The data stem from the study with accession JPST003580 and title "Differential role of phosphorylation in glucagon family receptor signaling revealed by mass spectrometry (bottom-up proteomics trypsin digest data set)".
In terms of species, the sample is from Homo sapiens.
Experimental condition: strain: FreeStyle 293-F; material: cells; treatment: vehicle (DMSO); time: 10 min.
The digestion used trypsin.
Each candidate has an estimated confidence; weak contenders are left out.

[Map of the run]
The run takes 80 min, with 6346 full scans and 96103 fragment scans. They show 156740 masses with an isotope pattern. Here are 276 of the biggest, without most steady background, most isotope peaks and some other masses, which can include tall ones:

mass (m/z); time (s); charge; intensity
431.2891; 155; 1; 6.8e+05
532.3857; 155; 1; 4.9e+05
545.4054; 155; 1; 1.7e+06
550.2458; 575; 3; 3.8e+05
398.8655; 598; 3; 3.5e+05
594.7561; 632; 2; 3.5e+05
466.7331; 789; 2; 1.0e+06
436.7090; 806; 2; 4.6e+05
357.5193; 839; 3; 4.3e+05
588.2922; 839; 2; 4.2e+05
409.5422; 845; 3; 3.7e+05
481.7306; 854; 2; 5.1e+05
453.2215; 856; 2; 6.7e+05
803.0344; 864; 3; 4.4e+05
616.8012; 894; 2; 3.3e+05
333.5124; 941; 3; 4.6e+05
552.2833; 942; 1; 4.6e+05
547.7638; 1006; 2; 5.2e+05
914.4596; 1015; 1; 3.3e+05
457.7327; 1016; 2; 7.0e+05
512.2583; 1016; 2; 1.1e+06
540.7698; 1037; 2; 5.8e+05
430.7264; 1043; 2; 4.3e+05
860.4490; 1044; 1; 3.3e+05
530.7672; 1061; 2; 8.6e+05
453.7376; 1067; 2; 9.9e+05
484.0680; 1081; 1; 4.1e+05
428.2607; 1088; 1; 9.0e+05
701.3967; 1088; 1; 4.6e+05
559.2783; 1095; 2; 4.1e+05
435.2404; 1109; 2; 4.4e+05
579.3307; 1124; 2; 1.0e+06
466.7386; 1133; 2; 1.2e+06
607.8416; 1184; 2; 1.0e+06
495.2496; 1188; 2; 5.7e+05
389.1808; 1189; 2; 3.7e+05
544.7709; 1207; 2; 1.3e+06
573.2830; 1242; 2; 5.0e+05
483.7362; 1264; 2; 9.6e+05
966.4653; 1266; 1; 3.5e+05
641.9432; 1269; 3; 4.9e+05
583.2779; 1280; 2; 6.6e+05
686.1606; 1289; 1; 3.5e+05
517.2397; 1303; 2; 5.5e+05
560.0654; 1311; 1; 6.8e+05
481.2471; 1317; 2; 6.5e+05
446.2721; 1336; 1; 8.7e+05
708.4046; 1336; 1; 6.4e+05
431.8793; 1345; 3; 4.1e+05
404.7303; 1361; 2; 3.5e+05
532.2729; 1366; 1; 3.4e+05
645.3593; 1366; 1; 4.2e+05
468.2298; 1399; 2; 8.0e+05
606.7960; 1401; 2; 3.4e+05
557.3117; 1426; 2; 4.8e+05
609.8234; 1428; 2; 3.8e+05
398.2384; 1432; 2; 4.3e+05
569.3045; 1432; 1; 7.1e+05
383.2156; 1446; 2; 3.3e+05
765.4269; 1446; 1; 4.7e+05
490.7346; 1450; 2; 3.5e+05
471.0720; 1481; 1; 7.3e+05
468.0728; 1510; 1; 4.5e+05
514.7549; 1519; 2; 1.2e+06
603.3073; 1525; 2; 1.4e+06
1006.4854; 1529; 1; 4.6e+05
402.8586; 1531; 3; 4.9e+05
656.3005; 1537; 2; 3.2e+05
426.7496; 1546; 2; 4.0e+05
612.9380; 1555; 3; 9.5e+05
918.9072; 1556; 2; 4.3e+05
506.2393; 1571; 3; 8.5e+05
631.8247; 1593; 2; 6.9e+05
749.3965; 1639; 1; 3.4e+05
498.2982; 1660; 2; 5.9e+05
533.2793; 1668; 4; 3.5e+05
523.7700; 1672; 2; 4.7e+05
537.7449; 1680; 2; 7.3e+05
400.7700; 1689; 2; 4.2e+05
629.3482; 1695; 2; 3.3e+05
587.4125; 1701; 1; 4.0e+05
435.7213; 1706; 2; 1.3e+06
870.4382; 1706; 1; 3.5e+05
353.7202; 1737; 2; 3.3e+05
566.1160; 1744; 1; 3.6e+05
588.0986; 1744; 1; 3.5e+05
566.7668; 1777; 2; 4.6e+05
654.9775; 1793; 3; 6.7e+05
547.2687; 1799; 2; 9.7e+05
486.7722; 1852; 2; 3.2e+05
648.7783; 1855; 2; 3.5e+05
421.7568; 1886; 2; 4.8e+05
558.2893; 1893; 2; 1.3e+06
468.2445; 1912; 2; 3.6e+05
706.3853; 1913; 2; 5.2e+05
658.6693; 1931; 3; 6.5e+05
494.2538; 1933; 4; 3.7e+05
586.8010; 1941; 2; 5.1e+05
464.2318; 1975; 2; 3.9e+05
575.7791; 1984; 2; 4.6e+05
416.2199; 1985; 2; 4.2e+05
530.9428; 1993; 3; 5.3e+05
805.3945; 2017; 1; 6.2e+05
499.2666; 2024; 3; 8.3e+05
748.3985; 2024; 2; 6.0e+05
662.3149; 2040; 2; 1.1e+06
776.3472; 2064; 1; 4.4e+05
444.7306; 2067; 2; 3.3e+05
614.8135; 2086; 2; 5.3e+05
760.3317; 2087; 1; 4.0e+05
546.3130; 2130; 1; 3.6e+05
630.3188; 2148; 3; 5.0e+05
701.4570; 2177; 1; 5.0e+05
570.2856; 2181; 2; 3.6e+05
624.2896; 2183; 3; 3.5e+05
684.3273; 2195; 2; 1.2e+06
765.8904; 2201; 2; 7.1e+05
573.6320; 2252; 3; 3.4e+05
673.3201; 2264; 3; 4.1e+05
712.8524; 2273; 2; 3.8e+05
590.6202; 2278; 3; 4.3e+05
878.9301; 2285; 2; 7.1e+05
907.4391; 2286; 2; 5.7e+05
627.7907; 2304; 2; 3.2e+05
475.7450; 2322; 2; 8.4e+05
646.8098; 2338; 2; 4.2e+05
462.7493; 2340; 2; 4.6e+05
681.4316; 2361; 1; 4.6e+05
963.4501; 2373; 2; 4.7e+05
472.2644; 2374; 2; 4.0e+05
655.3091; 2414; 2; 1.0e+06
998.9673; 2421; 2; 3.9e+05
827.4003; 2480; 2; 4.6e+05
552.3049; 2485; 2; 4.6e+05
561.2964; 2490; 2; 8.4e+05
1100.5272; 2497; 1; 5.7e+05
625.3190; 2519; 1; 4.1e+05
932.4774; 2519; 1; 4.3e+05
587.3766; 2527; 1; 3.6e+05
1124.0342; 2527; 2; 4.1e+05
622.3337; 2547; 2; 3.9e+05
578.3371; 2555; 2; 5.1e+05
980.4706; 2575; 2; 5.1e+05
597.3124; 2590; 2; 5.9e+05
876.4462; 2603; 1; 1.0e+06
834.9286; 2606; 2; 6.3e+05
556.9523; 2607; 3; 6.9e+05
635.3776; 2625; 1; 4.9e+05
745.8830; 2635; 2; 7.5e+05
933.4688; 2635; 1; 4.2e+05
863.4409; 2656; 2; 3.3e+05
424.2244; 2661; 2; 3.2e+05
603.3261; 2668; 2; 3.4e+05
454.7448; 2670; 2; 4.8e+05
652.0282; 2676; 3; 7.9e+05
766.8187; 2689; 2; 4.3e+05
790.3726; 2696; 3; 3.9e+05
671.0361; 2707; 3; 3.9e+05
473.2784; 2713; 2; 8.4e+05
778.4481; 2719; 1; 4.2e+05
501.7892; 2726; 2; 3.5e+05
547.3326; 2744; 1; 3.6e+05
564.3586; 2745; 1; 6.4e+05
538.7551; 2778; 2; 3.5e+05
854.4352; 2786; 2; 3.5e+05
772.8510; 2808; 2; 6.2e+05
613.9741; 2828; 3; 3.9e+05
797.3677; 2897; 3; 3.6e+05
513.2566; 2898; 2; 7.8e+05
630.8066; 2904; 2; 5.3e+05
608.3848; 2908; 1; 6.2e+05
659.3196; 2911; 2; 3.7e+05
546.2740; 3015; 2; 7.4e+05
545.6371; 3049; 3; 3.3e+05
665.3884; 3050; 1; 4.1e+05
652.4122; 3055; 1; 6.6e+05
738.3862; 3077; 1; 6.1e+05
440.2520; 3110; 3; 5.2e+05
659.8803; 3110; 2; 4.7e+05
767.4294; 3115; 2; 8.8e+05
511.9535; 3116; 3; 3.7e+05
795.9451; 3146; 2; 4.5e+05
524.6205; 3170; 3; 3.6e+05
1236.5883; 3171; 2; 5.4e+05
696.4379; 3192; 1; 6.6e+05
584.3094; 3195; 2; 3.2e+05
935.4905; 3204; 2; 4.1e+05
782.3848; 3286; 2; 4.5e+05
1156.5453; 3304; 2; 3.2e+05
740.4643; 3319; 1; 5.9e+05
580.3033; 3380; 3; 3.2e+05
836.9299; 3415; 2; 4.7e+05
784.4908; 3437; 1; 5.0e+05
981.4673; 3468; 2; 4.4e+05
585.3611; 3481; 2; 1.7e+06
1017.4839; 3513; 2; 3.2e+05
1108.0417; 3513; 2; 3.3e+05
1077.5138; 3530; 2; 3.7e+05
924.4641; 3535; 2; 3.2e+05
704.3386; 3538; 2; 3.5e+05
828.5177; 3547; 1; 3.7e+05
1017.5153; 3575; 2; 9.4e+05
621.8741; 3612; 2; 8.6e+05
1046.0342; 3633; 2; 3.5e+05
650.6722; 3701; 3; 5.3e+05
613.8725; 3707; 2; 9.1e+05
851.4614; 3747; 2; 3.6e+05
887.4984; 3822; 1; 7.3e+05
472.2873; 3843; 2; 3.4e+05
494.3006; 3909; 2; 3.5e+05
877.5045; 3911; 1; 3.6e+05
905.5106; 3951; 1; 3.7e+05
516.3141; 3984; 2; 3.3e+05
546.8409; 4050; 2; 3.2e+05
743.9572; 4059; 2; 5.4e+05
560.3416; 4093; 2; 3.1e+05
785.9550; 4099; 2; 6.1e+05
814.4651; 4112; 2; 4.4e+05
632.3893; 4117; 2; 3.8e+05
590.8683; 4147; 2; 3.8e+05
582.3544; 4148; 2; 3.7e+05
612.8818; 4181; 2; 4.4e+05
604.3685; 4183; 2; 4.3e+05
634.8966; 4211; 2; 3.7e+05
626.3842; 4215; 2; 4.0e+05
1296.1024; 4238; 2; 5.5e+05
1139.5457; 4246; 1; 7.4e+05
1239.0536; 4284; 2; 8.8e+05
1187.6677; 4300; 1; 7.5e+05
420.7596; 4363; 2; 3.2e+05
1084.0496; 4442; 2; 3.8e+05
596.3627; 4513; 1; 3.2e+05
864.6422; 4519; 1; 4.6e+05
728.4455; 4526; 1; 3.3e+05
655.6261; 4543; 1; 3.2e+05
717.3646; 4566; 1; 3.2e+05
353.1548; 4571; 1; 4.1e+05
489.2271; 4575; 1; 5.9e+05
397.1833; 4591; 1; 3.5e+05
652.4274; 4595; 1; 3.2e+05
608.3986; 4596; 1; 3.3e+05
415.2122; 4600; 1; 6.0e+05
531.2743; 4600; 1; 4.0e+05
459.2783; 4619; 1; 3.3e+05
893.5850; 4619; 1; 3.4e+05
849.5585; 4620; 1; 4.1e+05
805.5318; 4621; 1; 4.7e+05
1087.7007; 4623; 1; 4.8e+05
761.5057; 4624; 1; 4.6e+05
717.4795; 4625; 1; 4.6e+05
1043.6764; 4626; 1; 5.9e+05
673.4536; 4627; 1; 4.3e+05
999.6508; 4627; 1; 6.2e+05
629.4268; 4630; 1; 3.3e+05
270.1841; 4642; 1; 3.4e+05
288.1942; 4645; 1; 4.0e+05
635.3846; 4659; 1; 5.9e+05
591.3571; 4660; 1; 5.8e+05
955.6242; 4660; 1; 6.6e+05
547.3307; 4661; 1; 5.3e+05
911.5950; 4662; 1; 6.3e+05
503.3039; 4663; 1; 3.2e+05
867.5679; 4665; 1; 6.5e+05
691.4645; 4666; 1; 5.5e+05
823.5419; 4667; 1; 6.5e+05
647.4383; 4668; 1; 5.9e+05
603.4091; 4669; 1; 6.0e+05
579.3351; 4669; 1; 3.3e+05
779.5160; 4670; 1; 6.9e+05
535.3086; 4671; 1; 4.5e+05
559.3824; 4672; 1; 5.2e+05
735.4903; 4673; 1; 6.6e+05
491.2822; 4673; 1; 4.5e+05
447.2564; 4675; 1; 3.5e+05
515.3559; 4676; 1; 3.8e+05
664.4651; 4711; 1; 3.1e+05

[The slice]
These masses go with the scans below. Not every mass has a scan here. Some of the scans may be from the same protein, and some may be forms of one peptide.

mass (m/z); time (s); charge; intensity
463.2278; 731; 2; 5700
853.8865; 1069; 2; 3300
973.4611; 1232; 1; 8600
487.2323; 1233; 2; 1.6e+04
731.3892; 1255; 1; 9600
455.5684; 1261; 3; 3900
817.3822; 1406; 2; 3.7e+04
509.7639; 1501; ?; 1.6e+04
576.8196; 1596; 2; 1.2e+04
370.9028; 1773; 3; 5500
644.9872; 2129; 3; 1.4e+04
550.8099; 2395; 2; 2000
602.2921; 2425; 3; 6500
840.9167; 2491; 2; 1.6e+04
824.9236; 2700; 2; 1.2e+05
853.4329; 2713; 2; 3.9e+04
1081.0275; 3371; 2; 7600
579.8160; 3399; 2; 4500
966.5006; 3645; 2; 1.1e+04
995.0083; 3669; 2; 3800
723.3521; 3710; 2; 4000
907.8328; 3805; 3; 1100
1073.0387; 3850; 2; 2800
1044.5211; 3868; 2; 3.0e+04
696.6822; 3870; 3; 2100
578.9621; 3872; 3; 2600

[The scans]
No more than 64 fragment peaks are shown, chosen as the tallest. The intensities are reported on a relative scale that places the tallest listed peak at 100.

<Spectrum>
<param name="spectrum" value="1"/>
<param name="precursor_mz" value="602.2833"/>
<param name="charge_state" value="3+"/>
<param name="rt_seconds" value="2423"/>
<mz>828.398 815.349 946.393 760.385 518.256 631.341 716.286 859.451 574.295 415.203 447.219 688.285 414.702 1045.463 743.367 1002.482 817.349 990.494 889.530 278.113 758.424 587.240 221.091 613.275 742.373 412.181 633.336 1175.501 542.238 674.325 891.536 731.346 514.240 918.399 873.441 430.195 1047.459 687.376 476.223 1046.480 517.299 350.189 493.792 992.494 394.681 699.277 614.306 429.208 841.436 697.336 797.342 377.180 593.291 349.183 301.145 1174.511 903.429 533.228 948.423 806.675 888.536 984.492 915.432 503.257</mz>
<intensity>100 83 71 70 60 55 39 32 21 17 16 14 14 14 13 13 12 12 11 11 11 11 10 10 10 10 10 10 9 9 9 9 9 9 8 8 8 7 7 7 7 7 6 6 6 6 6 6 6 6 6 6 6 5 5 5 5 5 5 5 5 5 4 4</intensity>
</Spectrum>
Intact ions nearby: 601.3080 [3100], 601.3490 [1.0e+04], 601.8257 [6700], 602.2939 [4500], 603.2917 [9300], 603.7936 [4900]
Matched peaks: 447.219 = y4; 518.256 = y5; 631.341 = y6; 760.385 = y7; 859.451 = y8; 990.494 = y9; 587.240 = b5; 716.286 = b6; 815.349 = b7; 946.393 = b8; 1045.463 = b9; 1174.511 = b10; 429.208 = y4-H2O; 430.195 = y4-NH3; 742.373 = y7-H2O; 841.436 = y8-H2O; 797.342 = b7-H2O; 688.285 = a6; 918.399 = a8
Suggested sequence: EERGDEVMVELAENGK - 99%
Protein: Myosin-10 (MYH10, P35580)

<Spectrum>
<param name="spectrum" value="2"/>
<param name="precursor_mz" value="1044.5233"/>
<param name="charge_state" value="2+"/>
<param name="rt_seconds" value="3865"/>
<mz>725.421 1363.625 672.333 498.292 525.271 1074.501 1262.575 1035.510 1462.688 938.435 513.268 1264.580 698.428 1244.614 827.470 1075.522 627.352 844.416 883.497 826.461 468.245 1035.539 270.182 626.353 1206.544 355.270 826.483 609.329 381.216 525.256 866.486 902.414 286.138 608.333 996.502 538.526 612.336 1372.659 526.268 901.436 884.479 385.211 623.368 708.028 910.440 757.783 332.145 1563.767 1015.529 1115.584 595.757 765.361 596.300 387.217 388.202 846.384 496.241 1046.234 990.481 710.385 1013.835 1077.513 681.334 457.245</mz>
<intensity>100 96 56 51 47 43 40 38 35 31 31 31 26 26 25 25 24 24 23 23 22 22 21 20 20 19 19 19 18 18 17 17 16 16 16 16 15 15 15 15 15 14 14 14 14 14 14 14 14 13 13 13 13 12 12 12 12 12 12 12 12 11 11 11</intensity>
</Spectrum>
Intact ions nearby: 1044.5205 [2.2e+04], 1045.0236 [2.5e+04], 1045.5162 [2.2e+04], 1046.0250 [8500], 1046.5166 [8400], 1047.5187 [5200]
Matched peaks: 381.216 = y3; 468.245 = y4; 525.271 = y5; 672.333 = y6; 844.416 = y8; 1074.501 = y10; 1262.575 = y12; 1363.625 = y13; 1462.688 = y14; 938.435 = y18^2+; 270.182 = b3; 498.292 = b5; 626.353 = b6; 725.421 = b7; 826.461 = b8; 883.497 = b9; 1115.584 = b11; 1244.614 = b12; 1563.767 = b15; 901.436 = y17-NH3^2+; 608.333 = b6-H2O; 609.329 = b6-NH3; 996.502 = b10-H2O; 1035.510 = precursor-H2O^2+; 286.138 = internal GLD; 332.145 = internal TET; 385.211 = internal VGLD
Suggested sequence: IVGLDQVTGMTETAFGSAYK - 99%
Protein: Myosin-10 (MYH10, P35580)

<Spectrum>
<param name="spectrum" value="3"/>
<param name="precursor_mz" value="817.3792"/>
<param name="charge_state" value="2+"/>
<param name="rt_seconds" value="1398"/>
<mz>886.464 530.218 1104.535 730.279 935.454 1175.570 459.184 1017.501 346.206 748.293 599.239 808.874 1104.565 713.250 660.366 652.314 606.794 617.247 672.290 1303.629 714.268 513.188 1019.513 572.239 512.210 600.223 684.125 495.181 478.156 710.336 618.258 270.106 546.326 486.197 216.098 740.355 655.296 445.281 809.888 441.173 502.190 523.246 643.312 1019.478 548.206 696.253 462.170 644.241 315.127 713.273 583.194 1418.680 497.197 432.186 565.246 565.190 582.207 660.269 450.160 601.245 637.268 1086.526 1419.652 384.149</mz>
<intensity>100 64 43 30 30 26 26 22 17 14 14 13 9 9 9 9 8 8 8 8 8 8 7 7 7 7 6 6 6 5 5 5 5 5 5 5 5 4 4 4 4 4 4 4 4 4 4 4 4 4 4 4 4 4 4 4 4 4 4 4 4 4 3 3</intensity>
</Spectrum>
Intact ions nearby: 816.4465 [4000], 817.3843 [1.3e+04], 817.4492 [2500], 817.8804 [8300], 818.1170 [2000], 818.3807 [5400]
Matched peaks: 346.206 = y3; 445.281 = y4; 546.326 = y5; 660.366 = y6; 886.464 = y8; 1017.501 = y9; 1104.535 = y10; 1175.570 = y11; 1303.629 = y12; 652.314 = y12^2+; 1418.680 = y13; 216.098 = b2; 459.184 = b4; 530.218 = b5; 617.247 = b6; 748.293 = b7; 1086.526 = y10-H2O; 643.312 = y12-H2O^2+; 441.173 = b4-H2O; 512.210 = b5-H2O; 513.188 = b5-NH3; 599.239 = b6-H2O; 600.223 = b6-NH3; 730.279 = b7-H2O; 808.874 = precursor-NH3^2+; 315.127 = internal DQA
Suggested sequence: NTDQASMPENTVAQK - 99%
Protein: Myosin-10 (MYH10, P35580)

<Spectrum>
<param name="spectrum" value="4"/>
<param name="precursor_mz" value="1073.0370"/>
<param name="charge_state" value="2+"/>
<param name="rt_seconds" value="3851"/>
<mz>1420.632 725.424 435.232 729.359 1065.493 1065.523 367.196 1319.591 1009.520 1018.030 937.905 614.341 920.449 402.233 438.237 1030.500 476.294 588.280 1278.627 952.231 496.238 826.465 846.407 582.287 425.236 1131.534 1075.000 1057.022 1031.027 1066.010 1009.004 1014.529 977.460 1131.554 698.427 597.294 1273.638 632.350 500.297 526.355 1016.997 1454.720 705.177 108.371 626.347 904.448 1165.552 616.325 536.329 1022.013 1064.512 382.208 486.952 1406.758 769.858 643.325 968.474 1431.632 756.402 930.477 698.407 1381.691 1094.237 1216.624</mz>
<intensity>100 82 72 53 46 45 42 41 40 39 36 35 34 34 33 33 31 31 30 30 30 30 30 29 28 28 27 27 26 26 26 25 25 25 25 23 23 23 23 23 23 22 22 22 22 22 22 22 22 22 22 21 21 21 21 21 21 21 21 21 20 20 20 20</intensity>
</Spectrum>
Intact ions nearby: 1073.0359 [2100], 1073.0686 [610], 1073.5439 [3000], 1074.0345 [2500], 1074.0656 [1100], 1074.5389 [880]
Matched peaks: no ion series assigned
Suggested sequence: unassigned

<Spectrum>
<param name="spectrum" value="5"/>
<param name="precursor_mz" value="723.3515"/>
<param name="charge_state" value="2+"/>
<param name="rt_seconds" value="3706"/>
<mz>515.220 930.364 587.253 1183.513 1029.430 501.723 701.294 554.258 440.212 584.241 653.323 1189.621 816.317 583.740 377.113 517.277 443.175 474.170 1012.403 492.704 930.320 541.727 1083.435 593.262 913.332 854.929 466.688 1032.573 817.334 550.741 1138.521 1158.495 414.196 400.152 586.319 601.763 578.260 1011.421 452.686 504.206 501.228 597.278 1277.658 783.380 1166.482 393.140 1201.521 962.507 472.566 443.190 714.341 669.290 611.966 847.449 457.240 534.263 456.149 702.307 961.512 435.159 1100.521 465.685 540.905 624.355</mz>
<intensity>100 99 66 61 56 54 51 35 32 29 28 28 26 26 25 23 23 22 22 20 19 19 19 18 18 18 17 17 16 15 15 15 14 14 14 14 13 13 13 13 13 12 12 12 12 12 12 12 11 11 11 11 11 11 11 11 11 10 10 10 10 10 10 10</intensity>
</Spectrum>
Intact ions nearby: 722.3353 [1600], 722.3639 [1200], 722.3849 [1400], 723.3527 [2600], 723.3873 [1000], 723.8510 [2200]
Matched peaks: 377.113 = b3; 474.170 = b4; 587.253 = b5; 701.294 = b6; 816.317 = b7; 930.364 = b8; 1029.430 = b9; 1201.521 = b11; 456.149 = b4-H2O; 913.332 = b8-NH3; 1011.421 = b9-H2O; 1012.403 = b9-NH3; 1083.435 = b10-NH3; 1183.513 = b11-H2O; 714.341 = precursor-H2O^2+; 440.212 = internal DPLN; 443.190 = internal NDNV; 554.258 = internal PLNDN; 653.323 = internal PLNDNV
Suggested sequence: NM(ox)DPLNDNVATLL - 99%
Protein: Myosin-10 (MYH10, P35580)

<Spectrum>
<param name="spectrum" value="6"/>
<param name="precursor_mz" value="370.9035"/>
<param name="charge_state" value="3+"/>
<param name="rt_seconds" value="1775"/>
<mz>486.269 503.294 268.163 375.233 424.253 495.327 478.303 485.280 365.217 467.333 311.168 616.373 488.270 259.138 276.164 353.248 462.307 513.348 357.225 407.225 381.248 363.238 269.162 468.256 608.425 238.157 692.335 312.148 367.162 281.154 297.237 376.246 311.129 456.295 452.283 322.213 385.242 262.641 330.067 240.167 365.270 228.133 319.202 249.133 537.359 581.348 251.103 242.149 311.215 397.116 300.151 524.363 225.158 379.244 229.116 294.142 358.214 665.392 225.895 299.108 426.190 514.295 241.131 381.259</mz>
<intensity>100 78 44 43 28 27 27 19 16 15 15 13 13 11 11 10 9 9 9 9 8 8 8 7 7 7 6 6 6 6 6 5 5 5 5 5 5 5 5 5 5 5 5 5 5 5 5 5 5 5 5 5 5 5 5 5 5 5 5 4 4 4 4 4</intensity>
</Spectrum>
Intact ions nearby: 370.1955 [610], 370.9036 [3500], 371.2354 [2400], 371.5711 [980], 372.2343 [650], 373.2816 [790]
Matched peaks: 276.164 = y2; 375.233 = y3; 503.294 = y4; 616.373 = y5; 495.327 = b4; 608.425 = b5; 259.138 = y2-NH3; 357.225 = y3-H2O; 358.214 = y3-NH3; 485.280 = y4-H2O; 486.269 = y4-NH3; 268.163 = b2-NH3; 365.217 = b3-NH3; 478.303 = b4-NH3; 467.333 = a4; 228.133 = internal QV; 242.149 = internal LQ; 452.283 = internal PLLQ
Suggested sequence: (cam)-VKPLLQVTR - 60%
Protein: Myosin-10 (MYH10, P35580) (or a close relative), if the peptide is right

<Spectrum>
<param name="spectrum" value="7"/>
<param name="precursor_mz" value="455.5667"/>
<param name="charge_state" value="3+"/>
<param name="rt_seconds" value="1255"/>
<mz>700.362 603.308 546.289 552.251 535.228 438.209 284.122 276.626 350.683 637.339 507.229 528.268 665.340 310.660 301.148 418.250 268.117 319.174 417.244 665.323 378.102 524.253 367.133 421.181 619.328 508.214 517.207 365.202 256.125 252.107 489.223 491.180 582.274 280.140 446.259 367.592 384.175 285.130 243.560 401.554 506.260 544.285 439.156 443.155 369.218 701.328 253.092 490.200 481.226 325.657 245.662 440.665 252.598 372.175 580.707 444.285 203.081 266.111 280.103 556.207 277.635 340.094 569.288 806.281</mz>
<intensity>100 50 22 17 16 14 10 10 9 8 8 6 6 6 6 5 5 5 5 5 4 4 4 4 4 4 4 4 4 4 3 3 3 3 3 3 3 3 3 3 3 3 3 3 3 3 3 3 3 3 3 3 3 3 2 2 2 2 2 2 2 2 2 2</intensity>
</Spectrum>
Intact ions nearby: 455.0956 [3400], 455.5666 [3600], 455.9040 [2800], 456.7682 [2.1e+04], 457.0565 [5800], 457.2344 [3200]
Matched peaks: 417.244 = y3; 546.289 = y4; 603.308 = y5; 700.362 = y6; 350.683 = y6^2+; 301.148 = b2; 438.209 = b3; 552.251 = b4; 276.626 = b4^2+; 665.340 = b5; 528.268 = y4-H2O; 284.122 = b2-NH3; 421.181 = b3-NH3; 535.228 = b4-NH3; 268.117 = b4-NH3^2+; 524.253 = a4; 637.339 = a5; 252.107 = internal HN; 253.092 = internal DH; 367.133 = internal DHN; 372.175 = internal ELE
Suggested sequence: (cam)-KDHNIPGELER - 70%
Protein: Myosin-10 (MYH10, P35580), if the peptide is right

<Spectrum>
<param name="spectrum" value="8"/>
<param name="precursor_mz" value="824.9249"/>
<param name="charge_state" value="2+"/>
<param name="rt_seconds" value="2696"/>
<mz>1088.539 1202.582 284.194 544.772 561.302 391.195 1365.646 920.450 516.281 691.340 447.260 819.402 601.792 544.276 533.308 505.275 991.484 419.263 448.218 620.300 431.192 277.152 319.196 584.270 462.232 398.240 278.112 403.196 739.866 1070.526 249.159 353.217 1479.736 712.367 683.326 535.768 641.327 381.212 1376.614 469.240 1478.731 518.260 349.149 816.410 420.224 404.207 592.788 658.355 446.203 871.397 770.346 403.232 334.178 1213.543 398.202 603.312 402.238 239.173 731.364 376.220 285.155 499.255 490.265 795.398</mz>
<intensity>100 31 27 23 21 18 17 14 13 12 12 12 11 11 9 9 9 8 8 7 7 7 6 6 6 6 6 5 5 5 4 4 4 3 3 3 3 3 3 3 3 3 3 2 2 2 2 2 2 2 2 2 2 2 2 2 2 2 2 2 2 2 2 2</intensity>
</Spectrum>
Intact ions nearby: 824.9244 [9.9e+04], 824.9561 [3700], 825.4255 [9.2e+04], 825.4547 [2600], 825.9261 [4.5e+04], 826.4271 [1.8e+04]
Matched peaks: 319.196 = y3; 505.275 = y4; 620.300 = y5; 691.340 = y6; 819.402 = y7; 920.450 = y8; 991.484 = y9; 1088.539 = y10; 544.772 = y10^2+; 1202.582 = y11; 601.792 = y11^2+; 1365.646 = y12; 683.326 = y12^2+; 1478.731 = y13; 739.866 = y13^2+; 284.194 = b3; 447.260 = b4; 561.302 = b5; 658.355 = b6; 1070.526 = y10-H2O; 535.768 = y10-H2O^2+; 592.788 = y11-H2O^2+; 731.364 = y13-NH3^2+; 544.276 = b5-NH3; 641.327 = b6-NH3; 712.367 = b7-NH3; 419.263 = a4; 533.308 = a5; 816.410 = precursor-NH3^2+; 249.159 = internal IY-CO; 277.152 = internal IY; 278.112 = internal YN; 376.220 = internal VIY; 391.195 = internal IYN; 398.202 = internal PATQ; 446.203 = internal YNPA; 469.240 = internal PATQA; 490.265 = internal VIYN; 584.270 = internal PATQAD; 1479.736 = y13 isotope
Suggested sequence: AVIYNPATQADWTAK - 99%
Protein: Myosin-10 (MYH10, P35580)

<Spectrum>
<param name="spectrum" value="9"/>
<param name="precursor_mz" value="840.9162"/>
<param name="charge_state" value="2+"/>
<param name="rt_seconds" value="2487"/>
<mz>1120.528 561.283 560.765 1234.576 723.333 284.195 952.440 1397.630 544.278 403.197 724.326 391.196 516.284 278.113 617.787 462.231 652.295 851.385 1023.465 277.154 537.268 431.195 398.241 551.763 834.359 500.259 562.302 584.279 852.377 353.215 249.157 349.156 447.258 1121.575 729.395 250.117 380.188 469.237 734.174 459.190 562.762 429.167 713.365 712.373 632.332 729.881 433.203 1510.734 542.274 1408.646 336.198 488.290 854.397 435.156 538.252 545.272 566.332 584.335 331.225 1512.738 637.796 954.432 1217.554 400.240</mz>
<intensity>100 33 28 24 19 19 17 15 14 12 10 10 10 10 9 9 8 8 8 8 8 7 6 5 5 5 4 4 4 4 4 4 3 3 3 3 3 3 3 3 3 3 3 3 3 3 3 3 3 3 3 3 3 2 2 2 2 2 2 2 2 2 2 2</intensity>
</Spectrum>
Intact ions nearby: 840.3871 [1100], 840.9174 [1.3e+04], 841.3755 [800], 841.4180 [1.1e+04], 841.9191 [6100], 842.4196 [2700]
Compared with scan 8, this peptide measures about 31.98 Da heavier. The peaks in common include that scan's b3 and b4. Shifted by that mass: scan 8's y4 to 537.268, y5 to 652.295, y6 to 723.333, y7 to 851.385, y8 to 952.440.
Matched peaks: 537.268 = y4; 652.295 = y5; 723.333 = y6; 851.385 = y7; 952.440 = y8; 1023.465 = y9; 1120.528 = y10; 560.765 = y10^2+; 1234.576 = y11; 617.787 = y11^2+; 1397.630 = y12; 1510.734 = y13; 284.195 = b3; 447.258 = b4; 729.395 = b7; 834.359 = y7-NH3; 551.763 = y10-H2O^2+; 1217.554 = y11-NH3; 544.278 = b5-NH3; 712.373 = b7-NH3; 250.117 = internal YN-CO; 277.154 = internal IY; 278.113 = internal YN; 391.196 = internal IYN; 469.237 = internal PATQA
Suggested sequence: AVIYNPATQADW(diox)TAK - 85%
Protein: Myosin-10 (MYH10, P35580)

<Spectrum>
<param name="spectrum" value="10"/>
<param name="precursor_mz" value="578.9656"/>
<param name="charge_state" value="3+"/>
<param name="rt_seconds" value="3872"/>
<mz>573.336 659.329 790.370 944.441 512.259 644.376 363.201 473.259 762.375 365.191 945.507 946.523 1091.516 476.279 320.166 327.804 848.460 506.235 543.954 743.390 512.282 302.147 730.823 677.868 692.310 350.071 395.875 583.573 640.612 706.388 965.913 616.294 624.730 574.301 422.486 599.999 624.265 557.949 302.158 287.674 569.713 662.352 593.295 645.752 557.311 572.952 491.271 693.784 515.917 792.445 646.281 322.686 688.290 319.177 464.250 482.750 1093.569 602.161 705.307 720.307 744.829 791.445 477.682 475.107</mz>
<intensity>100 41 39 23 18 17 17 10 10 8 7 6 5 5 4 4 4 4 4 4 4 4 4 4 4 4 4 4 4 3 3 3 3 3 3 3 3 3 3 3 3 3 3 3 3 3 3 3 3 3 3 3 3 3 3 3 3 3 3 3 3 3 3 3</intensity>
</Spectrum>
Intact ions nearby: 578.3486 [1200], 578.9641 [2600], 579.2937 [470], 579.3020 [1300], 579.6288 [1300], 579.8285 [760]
Matched peaks: no ion series assigned
Suggested sequence: not identified

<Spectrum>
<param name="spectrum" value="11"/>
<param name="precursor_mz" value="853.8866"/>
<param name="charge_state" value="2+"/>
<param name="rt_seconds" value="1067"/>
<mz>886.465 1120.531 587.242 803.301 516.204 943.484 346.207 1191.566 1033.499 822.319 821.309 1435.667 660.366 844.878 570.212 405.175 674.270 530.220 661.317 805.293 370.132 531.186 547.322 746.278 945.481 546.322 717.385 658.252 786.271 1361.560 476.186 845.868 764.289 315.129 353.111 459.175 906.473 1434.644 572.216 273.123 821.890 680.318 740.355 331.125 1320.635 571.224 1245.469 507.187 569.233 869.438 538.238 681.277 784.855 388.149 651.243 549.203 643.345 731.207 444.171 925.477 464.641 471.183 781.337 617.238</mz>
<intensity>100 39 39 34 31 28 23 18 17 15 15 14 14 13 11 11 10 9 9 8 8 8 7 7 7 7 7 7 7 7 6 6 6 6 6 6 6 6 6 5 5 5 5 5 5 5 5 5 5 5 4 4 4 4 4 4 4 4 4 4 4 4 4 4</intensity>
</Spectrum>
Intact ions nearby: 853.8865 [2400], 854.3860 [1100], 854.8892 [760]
Relative to scan 3, this peptide measures about 73.01 Da heavier. Recurring here: scan 3's y3, y5, y6 and y8. Moved by the same mass: that scan's b7 to 821.309.
Matched peaks: 346.207 = y3; 546.322 = y5; 660.366 = y6; 886.465 = y8; 1033.499 = y9; 1120.531 = y10; 1191.566 = y11; 1434.644 = y13; 273.123 = b2; 388.149 = b3; 516.204 = b4; 587.242 = b5; 674.270 = b6; 821.309 = b7; 1361.560 = b12; 643.345 = y6-NH3; 869.438 = y8-NH3; 370.132 = b3-H2O; 569.233 = b5-H2O; 570.212 = b5-NH3; 803.301 = b7-H2O; 1245.469 = b11-NH3; 821.890 = precursor-CH4SO^2+; 844.878 = precursor-H2O^2+; 315.129 = internal DQA; 822.319 = b7 isotope
Suggested sequence: (cam)-NTDQASM(ox)PENTVAQK - 65%
Protein: Myosin-10 (MYH10, P35580), if the peptide is right

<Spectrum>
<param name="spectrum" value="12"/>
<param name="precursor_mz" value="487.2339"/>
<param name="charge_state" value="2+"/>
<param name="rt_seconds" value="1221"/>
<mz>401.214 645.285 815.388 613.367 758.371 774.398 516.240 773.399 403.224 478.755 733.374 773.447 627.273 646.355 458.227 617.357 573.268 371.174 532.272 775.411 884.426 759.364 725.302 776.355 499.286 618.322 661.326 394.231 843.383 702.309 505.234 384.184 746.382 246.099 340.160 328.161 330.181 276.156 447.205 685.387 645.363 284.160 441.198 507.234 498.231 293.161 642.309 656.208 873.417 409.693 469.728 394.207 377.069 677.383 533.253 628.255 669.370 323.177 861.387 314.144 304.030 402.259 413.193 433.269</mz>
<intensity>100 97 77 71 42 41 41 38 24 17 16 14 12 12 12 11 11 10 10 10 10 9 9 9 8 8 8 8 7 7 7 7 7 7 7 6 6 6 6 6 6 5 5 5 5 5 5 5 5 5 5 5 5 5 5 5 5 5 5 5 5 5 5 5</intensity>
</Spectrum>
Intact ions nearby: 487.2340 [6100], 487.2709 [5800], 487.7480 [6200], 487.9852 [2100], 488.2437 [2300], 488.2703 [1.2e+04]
Matched peaks: 401.214 = y3; 516.240 = y4; 645.285 = y5; 758.371 = y6; 815.388 = y7; 458.227 = b4; 384.184 = y3-NH3; 498.231 = y4-H2O; 627.273 = y5-H2O; 628.255 = y5-NH3; 314.144 = y5-H2O^2+; 371.174 = y6-NH3^2+
Suggested sequence: (cam)-TGLEDPER - 85%
Protein: Myosin-10 (MYH10, P35580)

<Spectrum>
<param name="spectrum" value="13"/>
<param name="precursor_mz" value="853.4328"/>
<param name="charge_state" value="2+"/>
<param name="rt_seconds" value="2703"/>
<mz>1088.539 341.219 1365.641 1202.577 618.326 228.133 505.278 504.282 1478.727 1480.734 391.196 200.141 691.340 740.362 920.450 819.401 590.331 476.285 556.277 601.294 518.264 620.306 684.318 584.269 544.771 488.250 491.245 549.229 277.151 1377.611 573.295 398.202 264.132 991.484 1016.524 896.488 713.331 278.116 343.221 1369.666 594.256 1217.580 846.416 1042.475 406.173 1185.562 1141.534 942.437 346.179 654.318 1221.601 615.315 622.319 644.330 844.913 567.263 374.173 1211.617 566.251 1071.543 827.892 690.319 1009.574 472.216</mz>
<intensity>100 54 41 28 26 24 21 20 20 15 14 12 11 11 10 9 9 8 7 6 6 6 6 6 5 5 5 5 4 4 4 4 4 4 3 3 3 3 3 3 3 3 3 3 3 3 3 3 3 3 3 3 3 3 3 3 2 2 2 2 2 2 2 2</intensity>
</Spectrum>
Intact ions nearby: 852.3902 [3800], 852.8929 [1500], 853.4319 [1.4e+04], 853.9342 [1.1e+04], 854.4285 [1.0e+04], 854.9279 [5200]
Against scan 8, this peptide measures about 57.02 Da heavier. The peaks in common include that scan's y7, y8, y9, y10, y10^2+, y11, y12 and y13. Shifted by that mass: that scan's b3 to 341.219, b4 to 504.282, b5 to 618.326.
Matched peaks: 505.278 = y4; 620.306 = y5; 691.340 = y6; 819.401 = y7; 920.450 = y8; 991.484 = y9; 1088.539 = y10; 544.771 = y10^2+; 1202.577 = y11; 1365.641 = y12; 1478.727 = y13; 228.133 = b2; 341.219 = b3; 504.282 = b4; 618.326 = b5; 488.250 = y4-NH3; 1185.562 = y11-NH3; 601.294 = b5-NH3; 1369.666 = b12-H2O; 200.141 = a2; 476.285 = a4; 590.331 = a5; 844.913 = precursor-NH3^2+; 278.116 = internal YN; 391.196 = internal IYN; 398.202 = internal PATQ; 584.269 = internal PATQAD
Suggested sequence: (cam)-AVIYNPATQADWTAK - 75%
Protein: Myosin-10 (MYH10, P35580), if the peptide is right

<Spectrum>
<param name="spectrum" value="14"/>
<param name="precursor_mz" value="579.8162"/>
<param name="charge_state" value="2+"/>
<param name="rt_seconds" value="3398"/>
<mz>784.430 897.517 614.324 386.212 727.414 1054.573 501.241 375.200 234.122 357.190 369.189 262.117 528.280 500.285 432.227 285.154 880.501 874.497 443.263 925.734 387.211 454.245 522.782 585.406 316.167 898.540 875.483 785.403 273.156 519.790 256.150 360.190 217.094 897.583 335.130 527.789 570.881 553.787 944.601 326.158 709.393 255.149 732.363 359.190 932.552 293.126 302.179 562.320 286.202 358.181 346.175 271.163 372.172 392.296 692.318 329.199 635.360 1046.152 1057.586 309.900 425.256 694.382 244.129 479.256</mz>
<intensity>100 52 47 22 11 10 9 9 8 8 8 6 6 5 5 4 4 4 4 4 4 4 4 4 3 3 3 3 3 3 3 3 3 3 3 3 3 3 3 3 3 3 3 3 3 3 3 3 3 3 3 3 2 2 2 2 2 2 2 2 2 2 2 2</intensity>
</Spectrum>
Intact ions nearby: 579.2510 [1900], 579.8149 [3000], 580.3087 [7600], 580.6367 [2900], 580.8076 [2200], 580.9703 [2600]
Matched peaks: 386.212 = y3; 501.241 = y4; 614.324 = y5; 727.414 = y6; 784.430 = y7; 897.517 = y8; 262.117 = b2; 375.200 = b3; 432.227 = b4; 255.149 = y2-NH3; 369.189 = y3-NH3; 709.393 = y6-H2O; 880.501 = y8-NH3; 357.190 = b3-H2O; 358.181 = b3-NH3; 528.280 = b5-NH3; 234.122 = a2
Suggested sequence: NFLGLLDNPR - 99%
Protein: Serine palmitoyltransferase 1 (SPTLC1, O15269)

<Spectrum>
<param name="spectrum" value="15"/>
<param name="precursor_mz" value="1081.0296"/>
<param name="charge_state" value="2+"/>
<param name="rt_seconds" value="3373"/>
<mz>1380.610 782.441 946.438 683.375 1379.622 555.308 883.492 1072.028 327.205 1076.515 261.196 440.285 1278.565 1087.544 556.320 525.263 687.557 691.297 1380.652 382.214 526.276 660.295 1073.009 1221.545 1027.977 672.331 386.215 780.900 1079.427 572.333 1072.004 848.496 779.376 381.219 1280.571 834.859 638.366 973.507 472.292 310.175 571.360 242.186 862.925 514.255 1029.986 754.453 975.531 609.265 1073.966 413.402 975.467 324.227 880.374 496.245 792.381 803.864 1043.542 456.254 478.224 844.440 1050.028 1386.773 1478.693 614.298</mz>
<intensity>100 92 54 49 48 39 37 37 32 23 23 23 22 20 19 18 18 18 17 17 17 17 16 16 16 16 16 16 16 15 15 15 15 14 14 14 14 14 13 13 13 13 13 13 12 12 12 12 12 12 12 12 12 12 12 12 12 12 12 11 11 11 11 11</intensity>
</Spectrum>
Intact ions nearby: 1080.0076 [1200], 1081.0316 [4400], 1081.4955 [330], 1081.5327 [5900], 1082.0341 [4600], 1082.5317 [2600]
Against scan 2, the neutral mass is about 73.01 Da heavier. Recurring here: scan 2's y3, y5 and y6.
Matched peaks: 310.175 = y2; 381.219 = y3; 525.263 = y5; 672.331 = y6; 1221.545 = y11; 1278.565 = y12; 1379.622 = y13; 1478.693 = y14; 803.864 = y15^2+; 946.438 = y18^2+; 327.205 = b3; 440.285 = b4; 555.308 = b5; 683.375 = b6; 782.441 = b7; 883.492 = b8; 1087.544 = b10; 242.186 = a2; 1072.028 = precursor-H2O^2+
Suggested sequence: (cam)-IVGLDQVTGM(ox)TETAFGSAYK - 75%
Protein: Myosin-10 (MYH10, P35580), if the peptide is right

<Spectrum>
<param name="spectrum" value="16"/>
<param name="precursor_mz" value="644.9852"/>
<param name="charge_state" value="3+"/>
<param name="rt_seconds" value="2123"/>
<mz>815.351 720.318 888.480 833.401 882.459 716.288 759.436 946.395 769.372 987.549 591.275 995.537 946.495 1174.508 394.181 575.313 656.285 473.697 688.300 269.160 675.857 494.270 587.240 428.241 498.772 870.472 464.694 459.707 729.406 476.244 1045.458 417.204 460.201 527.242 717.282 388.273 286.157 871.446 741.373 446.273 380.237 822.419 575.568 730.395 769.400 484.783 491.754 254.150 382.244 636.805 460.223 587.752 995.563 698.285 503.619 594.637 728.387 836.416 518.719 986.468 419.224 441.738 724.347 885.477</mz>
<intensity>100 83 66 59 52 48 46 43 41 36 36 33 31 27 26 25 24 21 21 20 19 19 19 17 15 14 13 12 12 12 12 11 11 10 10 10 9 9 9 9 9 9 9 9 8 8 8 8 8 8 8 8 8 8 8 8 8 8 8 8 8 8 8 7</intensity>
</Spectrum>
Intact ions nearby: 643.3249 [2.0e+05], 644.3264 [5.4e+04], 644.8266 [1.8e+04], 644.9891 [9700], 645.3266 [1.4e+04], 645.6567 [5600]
Compared with scan 1, this peptide measures about 128.11 Da heavier. The peaks in common include that scan's b5, b6, b7, b8, b9 and b10. Moved by the same mass: that scan's y4 to 575.313 (y5 here), y6 to 759.436 (y7 here), y7 to 888.480 (y8 here), y8 to 987.549 (y9 here).
Matched peaks: 446.273 = y4; 575.313 = y5; 759.436 = y7; 888.480 = y8; 987.549 = y9; 494.270 = y9^2+; 587.240 = b5; 716.288 = b6; 815.351 = b7; 946.395 = b8; 473.697 = b8^2+; 1045.458 = b9; 1174.508 = b10; 587.752 = b10^2+; 870.472 = y8-H2O; 871.446 = y8-NH3; 698.285 = b6-H2O; 464.694 = b8-H2O^2+
Suggested sequence: EERGDEVMVELAENGKK - 99%
Protein: Myosin-10 (MYH10, P35580)

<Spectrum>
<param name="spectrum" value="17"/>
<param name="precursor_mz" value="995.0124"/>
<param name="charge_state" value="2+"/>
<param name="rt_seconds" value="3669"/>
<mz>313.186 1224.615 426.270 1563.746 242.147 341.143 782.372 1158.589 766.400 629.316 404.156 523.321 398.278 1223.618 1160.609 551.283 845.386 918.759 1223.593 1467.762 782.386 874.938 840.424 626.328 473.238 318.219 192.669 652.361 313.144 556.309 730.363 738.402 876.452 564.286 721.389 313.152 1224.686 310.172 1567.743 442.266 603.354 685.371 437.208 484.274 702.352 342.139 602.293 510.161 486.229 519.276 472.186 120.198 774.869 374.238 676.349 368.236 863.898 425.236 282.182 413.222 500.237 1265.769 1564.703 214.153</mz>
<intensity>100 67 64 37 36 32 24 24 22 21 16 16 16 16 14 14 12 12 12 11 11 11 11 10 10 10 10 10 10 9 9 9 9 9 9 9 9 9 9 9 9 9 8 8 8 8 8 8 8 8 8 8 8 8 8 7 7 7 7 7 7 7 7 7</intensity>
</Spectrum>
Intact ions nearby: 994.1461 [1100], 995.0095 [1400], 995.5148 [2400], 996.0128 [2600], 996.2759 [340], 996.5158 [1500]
Matched peaks: 310.172 = y2; 473.238 = y3; 730.363 = y5; 845.386 = y6; 1223.618 = y10; 1563.746 = y13; 782.372 = y13^2+; 242.147 = b2; 313.186 = b3; 426.270 = b4; 523.321 = b5; 652.361 = b6; 766.400 = b7; 214.153 = a2; 398.278 = a4; 282.182 = internal ALP; 341.143 = internal PEN
Suggested sequence: (cam)-LAALPENPPAIDWAYYK - 75%
Protein: ATP synthase peripheral stalk subunit d, mitochondrial (ATP5PD, O75947), if the peptide is right

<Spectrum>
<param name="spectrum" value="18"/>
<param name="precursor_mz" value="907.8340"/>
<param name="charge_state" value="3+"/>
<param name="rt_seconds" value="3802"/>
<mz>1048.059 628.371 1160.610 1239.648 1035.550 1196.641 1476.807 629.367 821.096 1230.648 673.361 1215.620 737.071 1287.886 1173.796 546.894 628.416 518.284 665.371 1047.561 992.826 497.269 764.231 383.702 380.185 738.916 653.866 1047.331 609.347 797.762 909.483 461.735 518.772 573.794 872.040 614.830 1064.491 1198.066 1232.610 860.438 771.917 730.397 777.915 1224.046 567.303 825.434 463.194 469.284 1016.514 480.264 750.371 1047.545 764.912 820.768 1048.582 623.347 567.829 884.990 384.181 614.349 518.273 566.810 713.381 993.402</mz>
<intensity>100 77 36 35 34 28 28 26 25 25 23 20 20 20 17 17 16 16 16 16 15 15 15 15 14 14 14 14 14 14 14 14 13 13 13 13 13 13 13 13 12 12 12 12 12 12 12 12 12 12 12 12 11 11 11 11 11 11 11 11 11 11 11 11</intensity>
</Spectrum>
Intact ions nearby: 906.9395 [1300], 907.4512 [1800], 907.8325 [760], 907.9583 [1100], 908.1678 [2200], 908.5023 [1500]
Matched peaks: 628.371 = y6; 1476.807 = y13; 738.916 = y13^2+; 665.371 = b6; 1035.550 = b9; 518.273 = b9^2+; 566.810 = b10^2+; 623.347 = b11^2+; 1047.561 = b18^2+; 730.397 = y13-NH3^2+; 614.349 = b11-H2O^2+; 614.830 = b11-NH3^2+; 1230.648 = b22-NH3^2+; 518.772 = b9^2+ isotope
Suggested sequence: TLAHLEELQPLPQRPSPWPQASLL - 55%
Protein: Integrator complex assembly factor BRAT1 (BRAT1, Q6PJG6), if the peptide is right

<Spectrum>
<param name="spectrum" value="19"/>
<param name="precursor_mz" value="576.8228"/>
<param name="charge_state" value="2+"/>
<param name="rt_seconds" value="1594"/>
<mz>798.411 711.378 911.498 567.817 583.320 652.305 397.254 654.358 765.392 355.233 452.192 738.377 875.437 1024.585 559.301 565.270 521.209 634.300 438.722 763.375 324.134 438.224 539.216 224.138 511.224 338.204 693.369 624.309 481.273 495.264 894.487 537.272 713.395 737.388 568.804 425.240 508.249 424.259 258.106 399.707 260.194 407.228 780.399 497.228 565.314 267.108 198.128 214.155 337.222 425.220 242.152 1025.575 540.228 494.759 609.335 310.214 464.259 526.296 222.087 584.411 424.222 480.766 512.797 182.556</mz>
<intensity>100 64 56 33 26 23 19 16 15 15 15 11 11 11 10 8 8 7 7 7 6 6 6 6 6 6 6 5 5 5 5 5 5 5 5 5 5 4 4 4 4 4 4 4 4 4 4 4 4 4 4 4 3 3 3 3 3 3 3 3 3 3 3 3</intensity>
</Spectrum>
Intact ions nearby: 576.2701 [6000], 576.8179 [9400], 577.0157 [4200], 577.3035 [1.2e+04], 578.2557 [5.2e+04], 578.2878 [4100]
Matched peaks: 260.194 = y2; 397.254 = y3; 526.296 = y4; 583.320 = y5; 654.358 = y6; 711.378 = y7; 798.411 = y8; 399.707 = y8^2+; 911.498 = y9; 1024.585 = y10; 512.797 = y10^2+; 242.152 = b2; 355.233 = b3; 565.314 = y5-H2O; 693.369 = y7-H2O; 780.399 = y8-H2O; 224.138 = b2-H2O; 337.222 = b3-H2O; 338.204 = b3-NH3; 424.259 = b4-H2O; 425.240 = b4-NH3; 481.273 = b5-H2O; 609.335 = b7-H2O; 738.377 = b8-H2O; 875.437 = b9-H2O; 438.224 = b9-H2O^2+; 438.722 = b9-NH3^2+; 494.759 = b10-H2O^2+; 495.264 = b10-NH3^2+; 214.155 = a2; 567.817 = precursor-H2O^2+; 258.106 = internal AGE; 267.108 = internal EH
Suggested sequence: QLLSGAGEHLK - 99%
Protein: Myosin-10 (MYH10, P35580)

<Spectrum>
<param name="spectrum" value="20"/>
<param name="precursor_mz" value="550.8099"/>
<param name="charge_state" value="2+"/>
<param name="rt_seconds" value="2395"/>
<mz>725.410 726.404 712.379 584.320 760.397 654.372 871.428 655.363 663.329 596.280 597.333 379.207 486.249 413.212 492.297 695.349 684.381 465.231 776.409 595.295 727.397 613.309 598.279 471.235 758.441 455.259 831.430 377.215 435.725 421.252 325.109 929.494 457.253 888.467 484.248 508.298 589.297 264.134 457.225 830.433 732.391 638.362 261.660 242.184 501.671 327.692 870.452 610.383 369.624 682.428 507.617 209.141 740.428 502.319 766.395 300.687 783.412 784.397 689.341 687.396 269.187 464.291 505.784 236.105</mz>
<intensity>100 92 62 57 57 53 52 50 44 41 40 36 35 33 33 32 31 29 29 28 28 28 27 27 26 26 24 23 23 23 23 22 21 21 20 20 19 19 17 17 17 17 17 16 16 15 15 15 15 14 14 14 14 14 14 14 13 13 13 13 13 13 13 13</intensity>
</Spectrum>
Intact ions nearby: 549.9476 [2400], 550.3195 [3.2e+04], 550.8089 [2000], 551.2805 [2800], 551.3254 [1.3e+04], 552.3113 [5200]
Matched peaks: 413.212 = y4; 484.248 = y5; 597.333 = y6; 760.397 = y7; 870.452 = y8-H2O; 871.428 = y8-NH3; 435.725 = y8-H2O^2+
Suggested sequence: VIQYLAHVAS - 99%
Protein: Myosin-10 (MYH10, P35580) (or a close relative)

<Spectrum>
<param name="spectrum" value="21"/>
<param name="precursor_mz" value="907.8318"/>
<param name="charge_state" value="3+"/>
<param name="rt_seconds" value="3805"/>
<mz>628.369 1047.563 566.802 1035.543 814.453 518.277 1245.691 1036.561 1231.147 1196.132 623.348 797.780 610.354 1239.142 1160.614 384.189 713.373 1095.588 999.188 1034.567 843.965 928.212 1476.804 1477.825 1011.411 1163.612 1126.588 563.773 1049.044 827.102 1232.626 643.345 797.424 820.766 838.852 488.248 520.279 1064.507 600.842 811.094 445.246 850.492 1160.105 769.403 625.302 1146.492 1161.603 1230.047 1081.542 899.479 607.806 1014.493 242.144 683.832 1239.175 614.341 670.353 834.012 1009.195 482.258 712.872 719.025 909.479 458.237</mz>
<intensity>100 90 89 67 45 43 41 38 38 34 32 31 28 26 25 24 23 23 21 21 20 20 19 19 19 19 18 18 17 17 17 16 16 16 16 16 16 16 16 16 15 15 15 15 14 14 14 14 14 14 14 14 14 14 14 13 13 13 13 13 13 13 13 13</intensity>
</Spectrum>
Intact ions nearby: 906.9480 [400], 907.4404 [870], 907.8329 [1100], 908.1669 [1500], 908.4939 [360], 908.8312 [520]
Matched peaks: 628.369 = y6; 814.453 = y7; 1095.588 = y10; 1476.804 = y13; 843.965 = y15^2+; 1035.543 = b9; 518.277 = b9^2+; 566.802 = b10^2+; 1245.691 = b11; 623.348 = b11^2+; 1047.563 = b18^2+; 1160.105 = b20^2+; 1239.142 = b22^2+; 610.354 = y6-H2O; 797.424 = y7-NH3; 899.479 = y16-NH3^2+; 445.246 = b8-H2O^2+; 614.341 = b11-H2O^2+; 384.189 = internal PQAS; 1160.614 = b20^2+ isotope
Suggested sequence: TLAHLEELQPLPQRPSPWPQASLL - 90%
Protein: Integrator complex assembly factor BRAT1 (BRAT1, Q6PJG6)

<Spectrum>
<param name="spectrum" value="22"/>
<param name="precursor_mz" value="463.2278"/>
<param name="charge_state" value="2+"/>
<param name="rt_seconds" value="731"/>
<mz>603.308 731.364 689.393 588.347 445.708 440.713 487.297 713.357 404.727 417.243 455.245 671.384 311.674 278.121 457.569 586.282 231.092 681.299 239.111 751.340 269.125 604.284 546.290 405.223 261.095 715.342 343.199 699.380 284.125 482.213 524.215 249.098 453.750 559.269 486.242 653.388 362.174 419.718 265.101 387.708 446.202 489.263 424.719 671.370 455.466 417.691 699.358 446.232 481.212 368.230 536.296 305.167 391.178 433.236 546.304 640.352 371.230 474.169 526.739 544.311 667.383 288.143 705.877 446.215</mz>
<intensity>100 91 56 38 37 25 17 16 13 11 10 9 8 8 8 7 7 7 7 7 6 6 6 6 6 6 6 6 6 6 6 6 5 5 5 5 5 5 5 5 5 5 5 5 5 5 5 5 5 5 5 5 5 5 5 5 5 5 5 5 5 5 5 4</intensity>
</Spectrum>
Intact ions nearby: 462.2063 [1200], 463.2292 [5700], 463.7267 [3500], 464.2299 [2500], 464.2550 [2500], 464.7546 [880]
Matched peaks: 417.243 = y3; 546.290 = y4; 603.308 = y5; 731.364 = y6; 751.340 = b6; 586.282 = y5-NH3; 713.357 = y6-H2O; 604.284 = b5-H2O
Suggested sequence: (cam)-HQGELER - 70% / H(cam)QGELER - 20%
These differ only in where the modification sits.
Protein: a variant or close relative of Myosin-10 (MYH10, P35580)

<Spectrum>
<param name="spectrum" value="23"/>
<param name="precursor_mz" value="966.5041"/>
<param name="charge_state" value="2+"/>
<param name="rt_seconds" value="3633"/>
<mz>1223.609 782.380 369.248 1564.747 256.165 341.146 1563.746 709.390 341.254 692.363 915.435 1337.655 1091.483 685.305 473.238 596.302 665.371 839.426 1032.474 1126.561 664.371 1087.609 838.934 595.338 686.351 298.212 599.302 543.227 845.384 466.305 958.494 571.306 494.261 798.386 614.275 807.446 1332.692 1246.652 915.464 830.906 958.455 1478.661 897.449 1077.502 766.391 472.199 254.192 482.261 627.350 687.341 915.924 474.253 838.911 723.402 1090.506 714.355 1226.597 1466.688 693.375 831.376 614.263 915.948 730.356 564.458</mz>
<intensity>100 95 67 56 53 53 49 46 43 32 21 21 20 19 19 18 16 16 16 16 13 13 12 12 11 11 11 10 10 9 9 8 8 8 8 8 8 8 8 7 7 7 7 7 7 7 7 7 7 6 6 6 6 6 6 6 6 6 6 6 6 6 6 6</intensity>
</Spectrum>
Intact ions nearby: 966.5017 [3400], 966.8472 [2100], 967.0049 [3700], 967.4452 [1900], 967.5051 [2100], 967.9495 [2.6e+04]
Matched peaks: 473.238 = y3; 730.356 = y5; 845.384 = y6; 958.455 = y7; 1126.561 = y9; 1223.609 = y10; 1337.655 = y11; 1466.688 = y12; 1563.746 = y13; 782.380 = y13^2+; 838.911 = y14^2+; 256.165 = b3; 369.248 = b4; 466.305 = b5; 595.338 = b6; 709.390 = b7; 1087.609 = b11; 692.363 = b7-NH3; 341.254 = a4; 341.146 = internal PEN; 494.261 = internal PPAID; 1564.747 = y13 isotope
Suggested sequence: LAALPENPPAIDWAYYK - 99%
Protein: ATP synthase peripheral stalk subunit d, mitochondrial (ATP5PD, O75947)

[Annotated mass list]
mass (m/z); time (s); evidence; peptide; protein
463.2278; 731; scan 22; (cam)-HQGELER (site uncertain); a variant or close relative of MYH10
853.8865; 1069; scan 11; (cam)-NTDQASM(ox)PENTVAQK (uncertain); MYH10, if the peptide is right
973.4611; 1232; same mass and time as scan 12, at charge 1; (cam)-TGLEDPER; MYH10
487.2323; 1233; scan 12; (cam)-TGLEDPER; MYH10
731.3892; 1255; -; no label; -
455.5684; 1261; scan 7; (cam)-KDHNIPGELER (uncertain); MYH10, if the peptide is right
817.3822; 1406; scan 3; NTDQASMPENTVAQK; MYH10
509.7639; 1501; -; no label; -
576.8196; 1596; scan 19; QLLSGAGEHLK; MYH10
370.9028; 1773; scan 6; (cam)-VKPLLQVTR (uncertain); MYH10 (or a close relative), if the peptide is right
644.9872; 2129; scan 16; EERGDEVMVELAENGKK; MYH10
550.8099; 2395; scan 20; VIQYLAHVAS; MYH10 (or a close relative)
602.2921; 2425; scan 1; EERGDEVMVELAENGK; MYH10
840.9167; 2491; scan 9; AVIYNPATQADW(diox)TAK; MYH10
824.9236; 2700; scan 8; AVIYNPATQADWTAK; MYH10
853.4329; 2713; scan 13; (cam)-AVIYNPATQADWTAK (uncertain); MYH10, if the peptide is right
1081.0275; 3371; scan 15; (cam)-IVGLDQVTGM(ox)TETAFGSAYK (uncertain); MYH10, if the peptide is right
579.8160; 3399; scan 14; NFLGLLDNPR; SPTLC1
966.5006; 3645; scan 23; LAALPENPPAIDWAYYK; ATP5PD
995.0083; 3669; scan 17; (cam)-LAALPENPPAIDWAYYK (uncertain); ATP5PD, if the peptide is right
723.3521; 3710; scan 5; NM(ox)DPLNDNVATLL; MYH10
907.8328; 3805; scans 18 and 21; TLAHLEELQPLPQRPSPWPQASLL; BRAT1
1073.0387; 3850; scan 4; no label; -
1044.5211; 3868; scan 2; IVGLDQVTGMTETAFGSAYK; MYH10
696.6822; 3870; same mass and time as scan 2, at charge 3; IVGLDQVTGMTETAFGSAYK; MYH10
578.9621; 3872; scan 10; no label; -

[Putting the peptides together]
- Scans 1, 2, 3, 5, 8, 9, 12, 16, 19, 20 and 22: 10 peptides of Myosin-10 (MYH10, P35580) or of its close relatives. Scans 6, 7, 11, 13 and 15 may belong here too.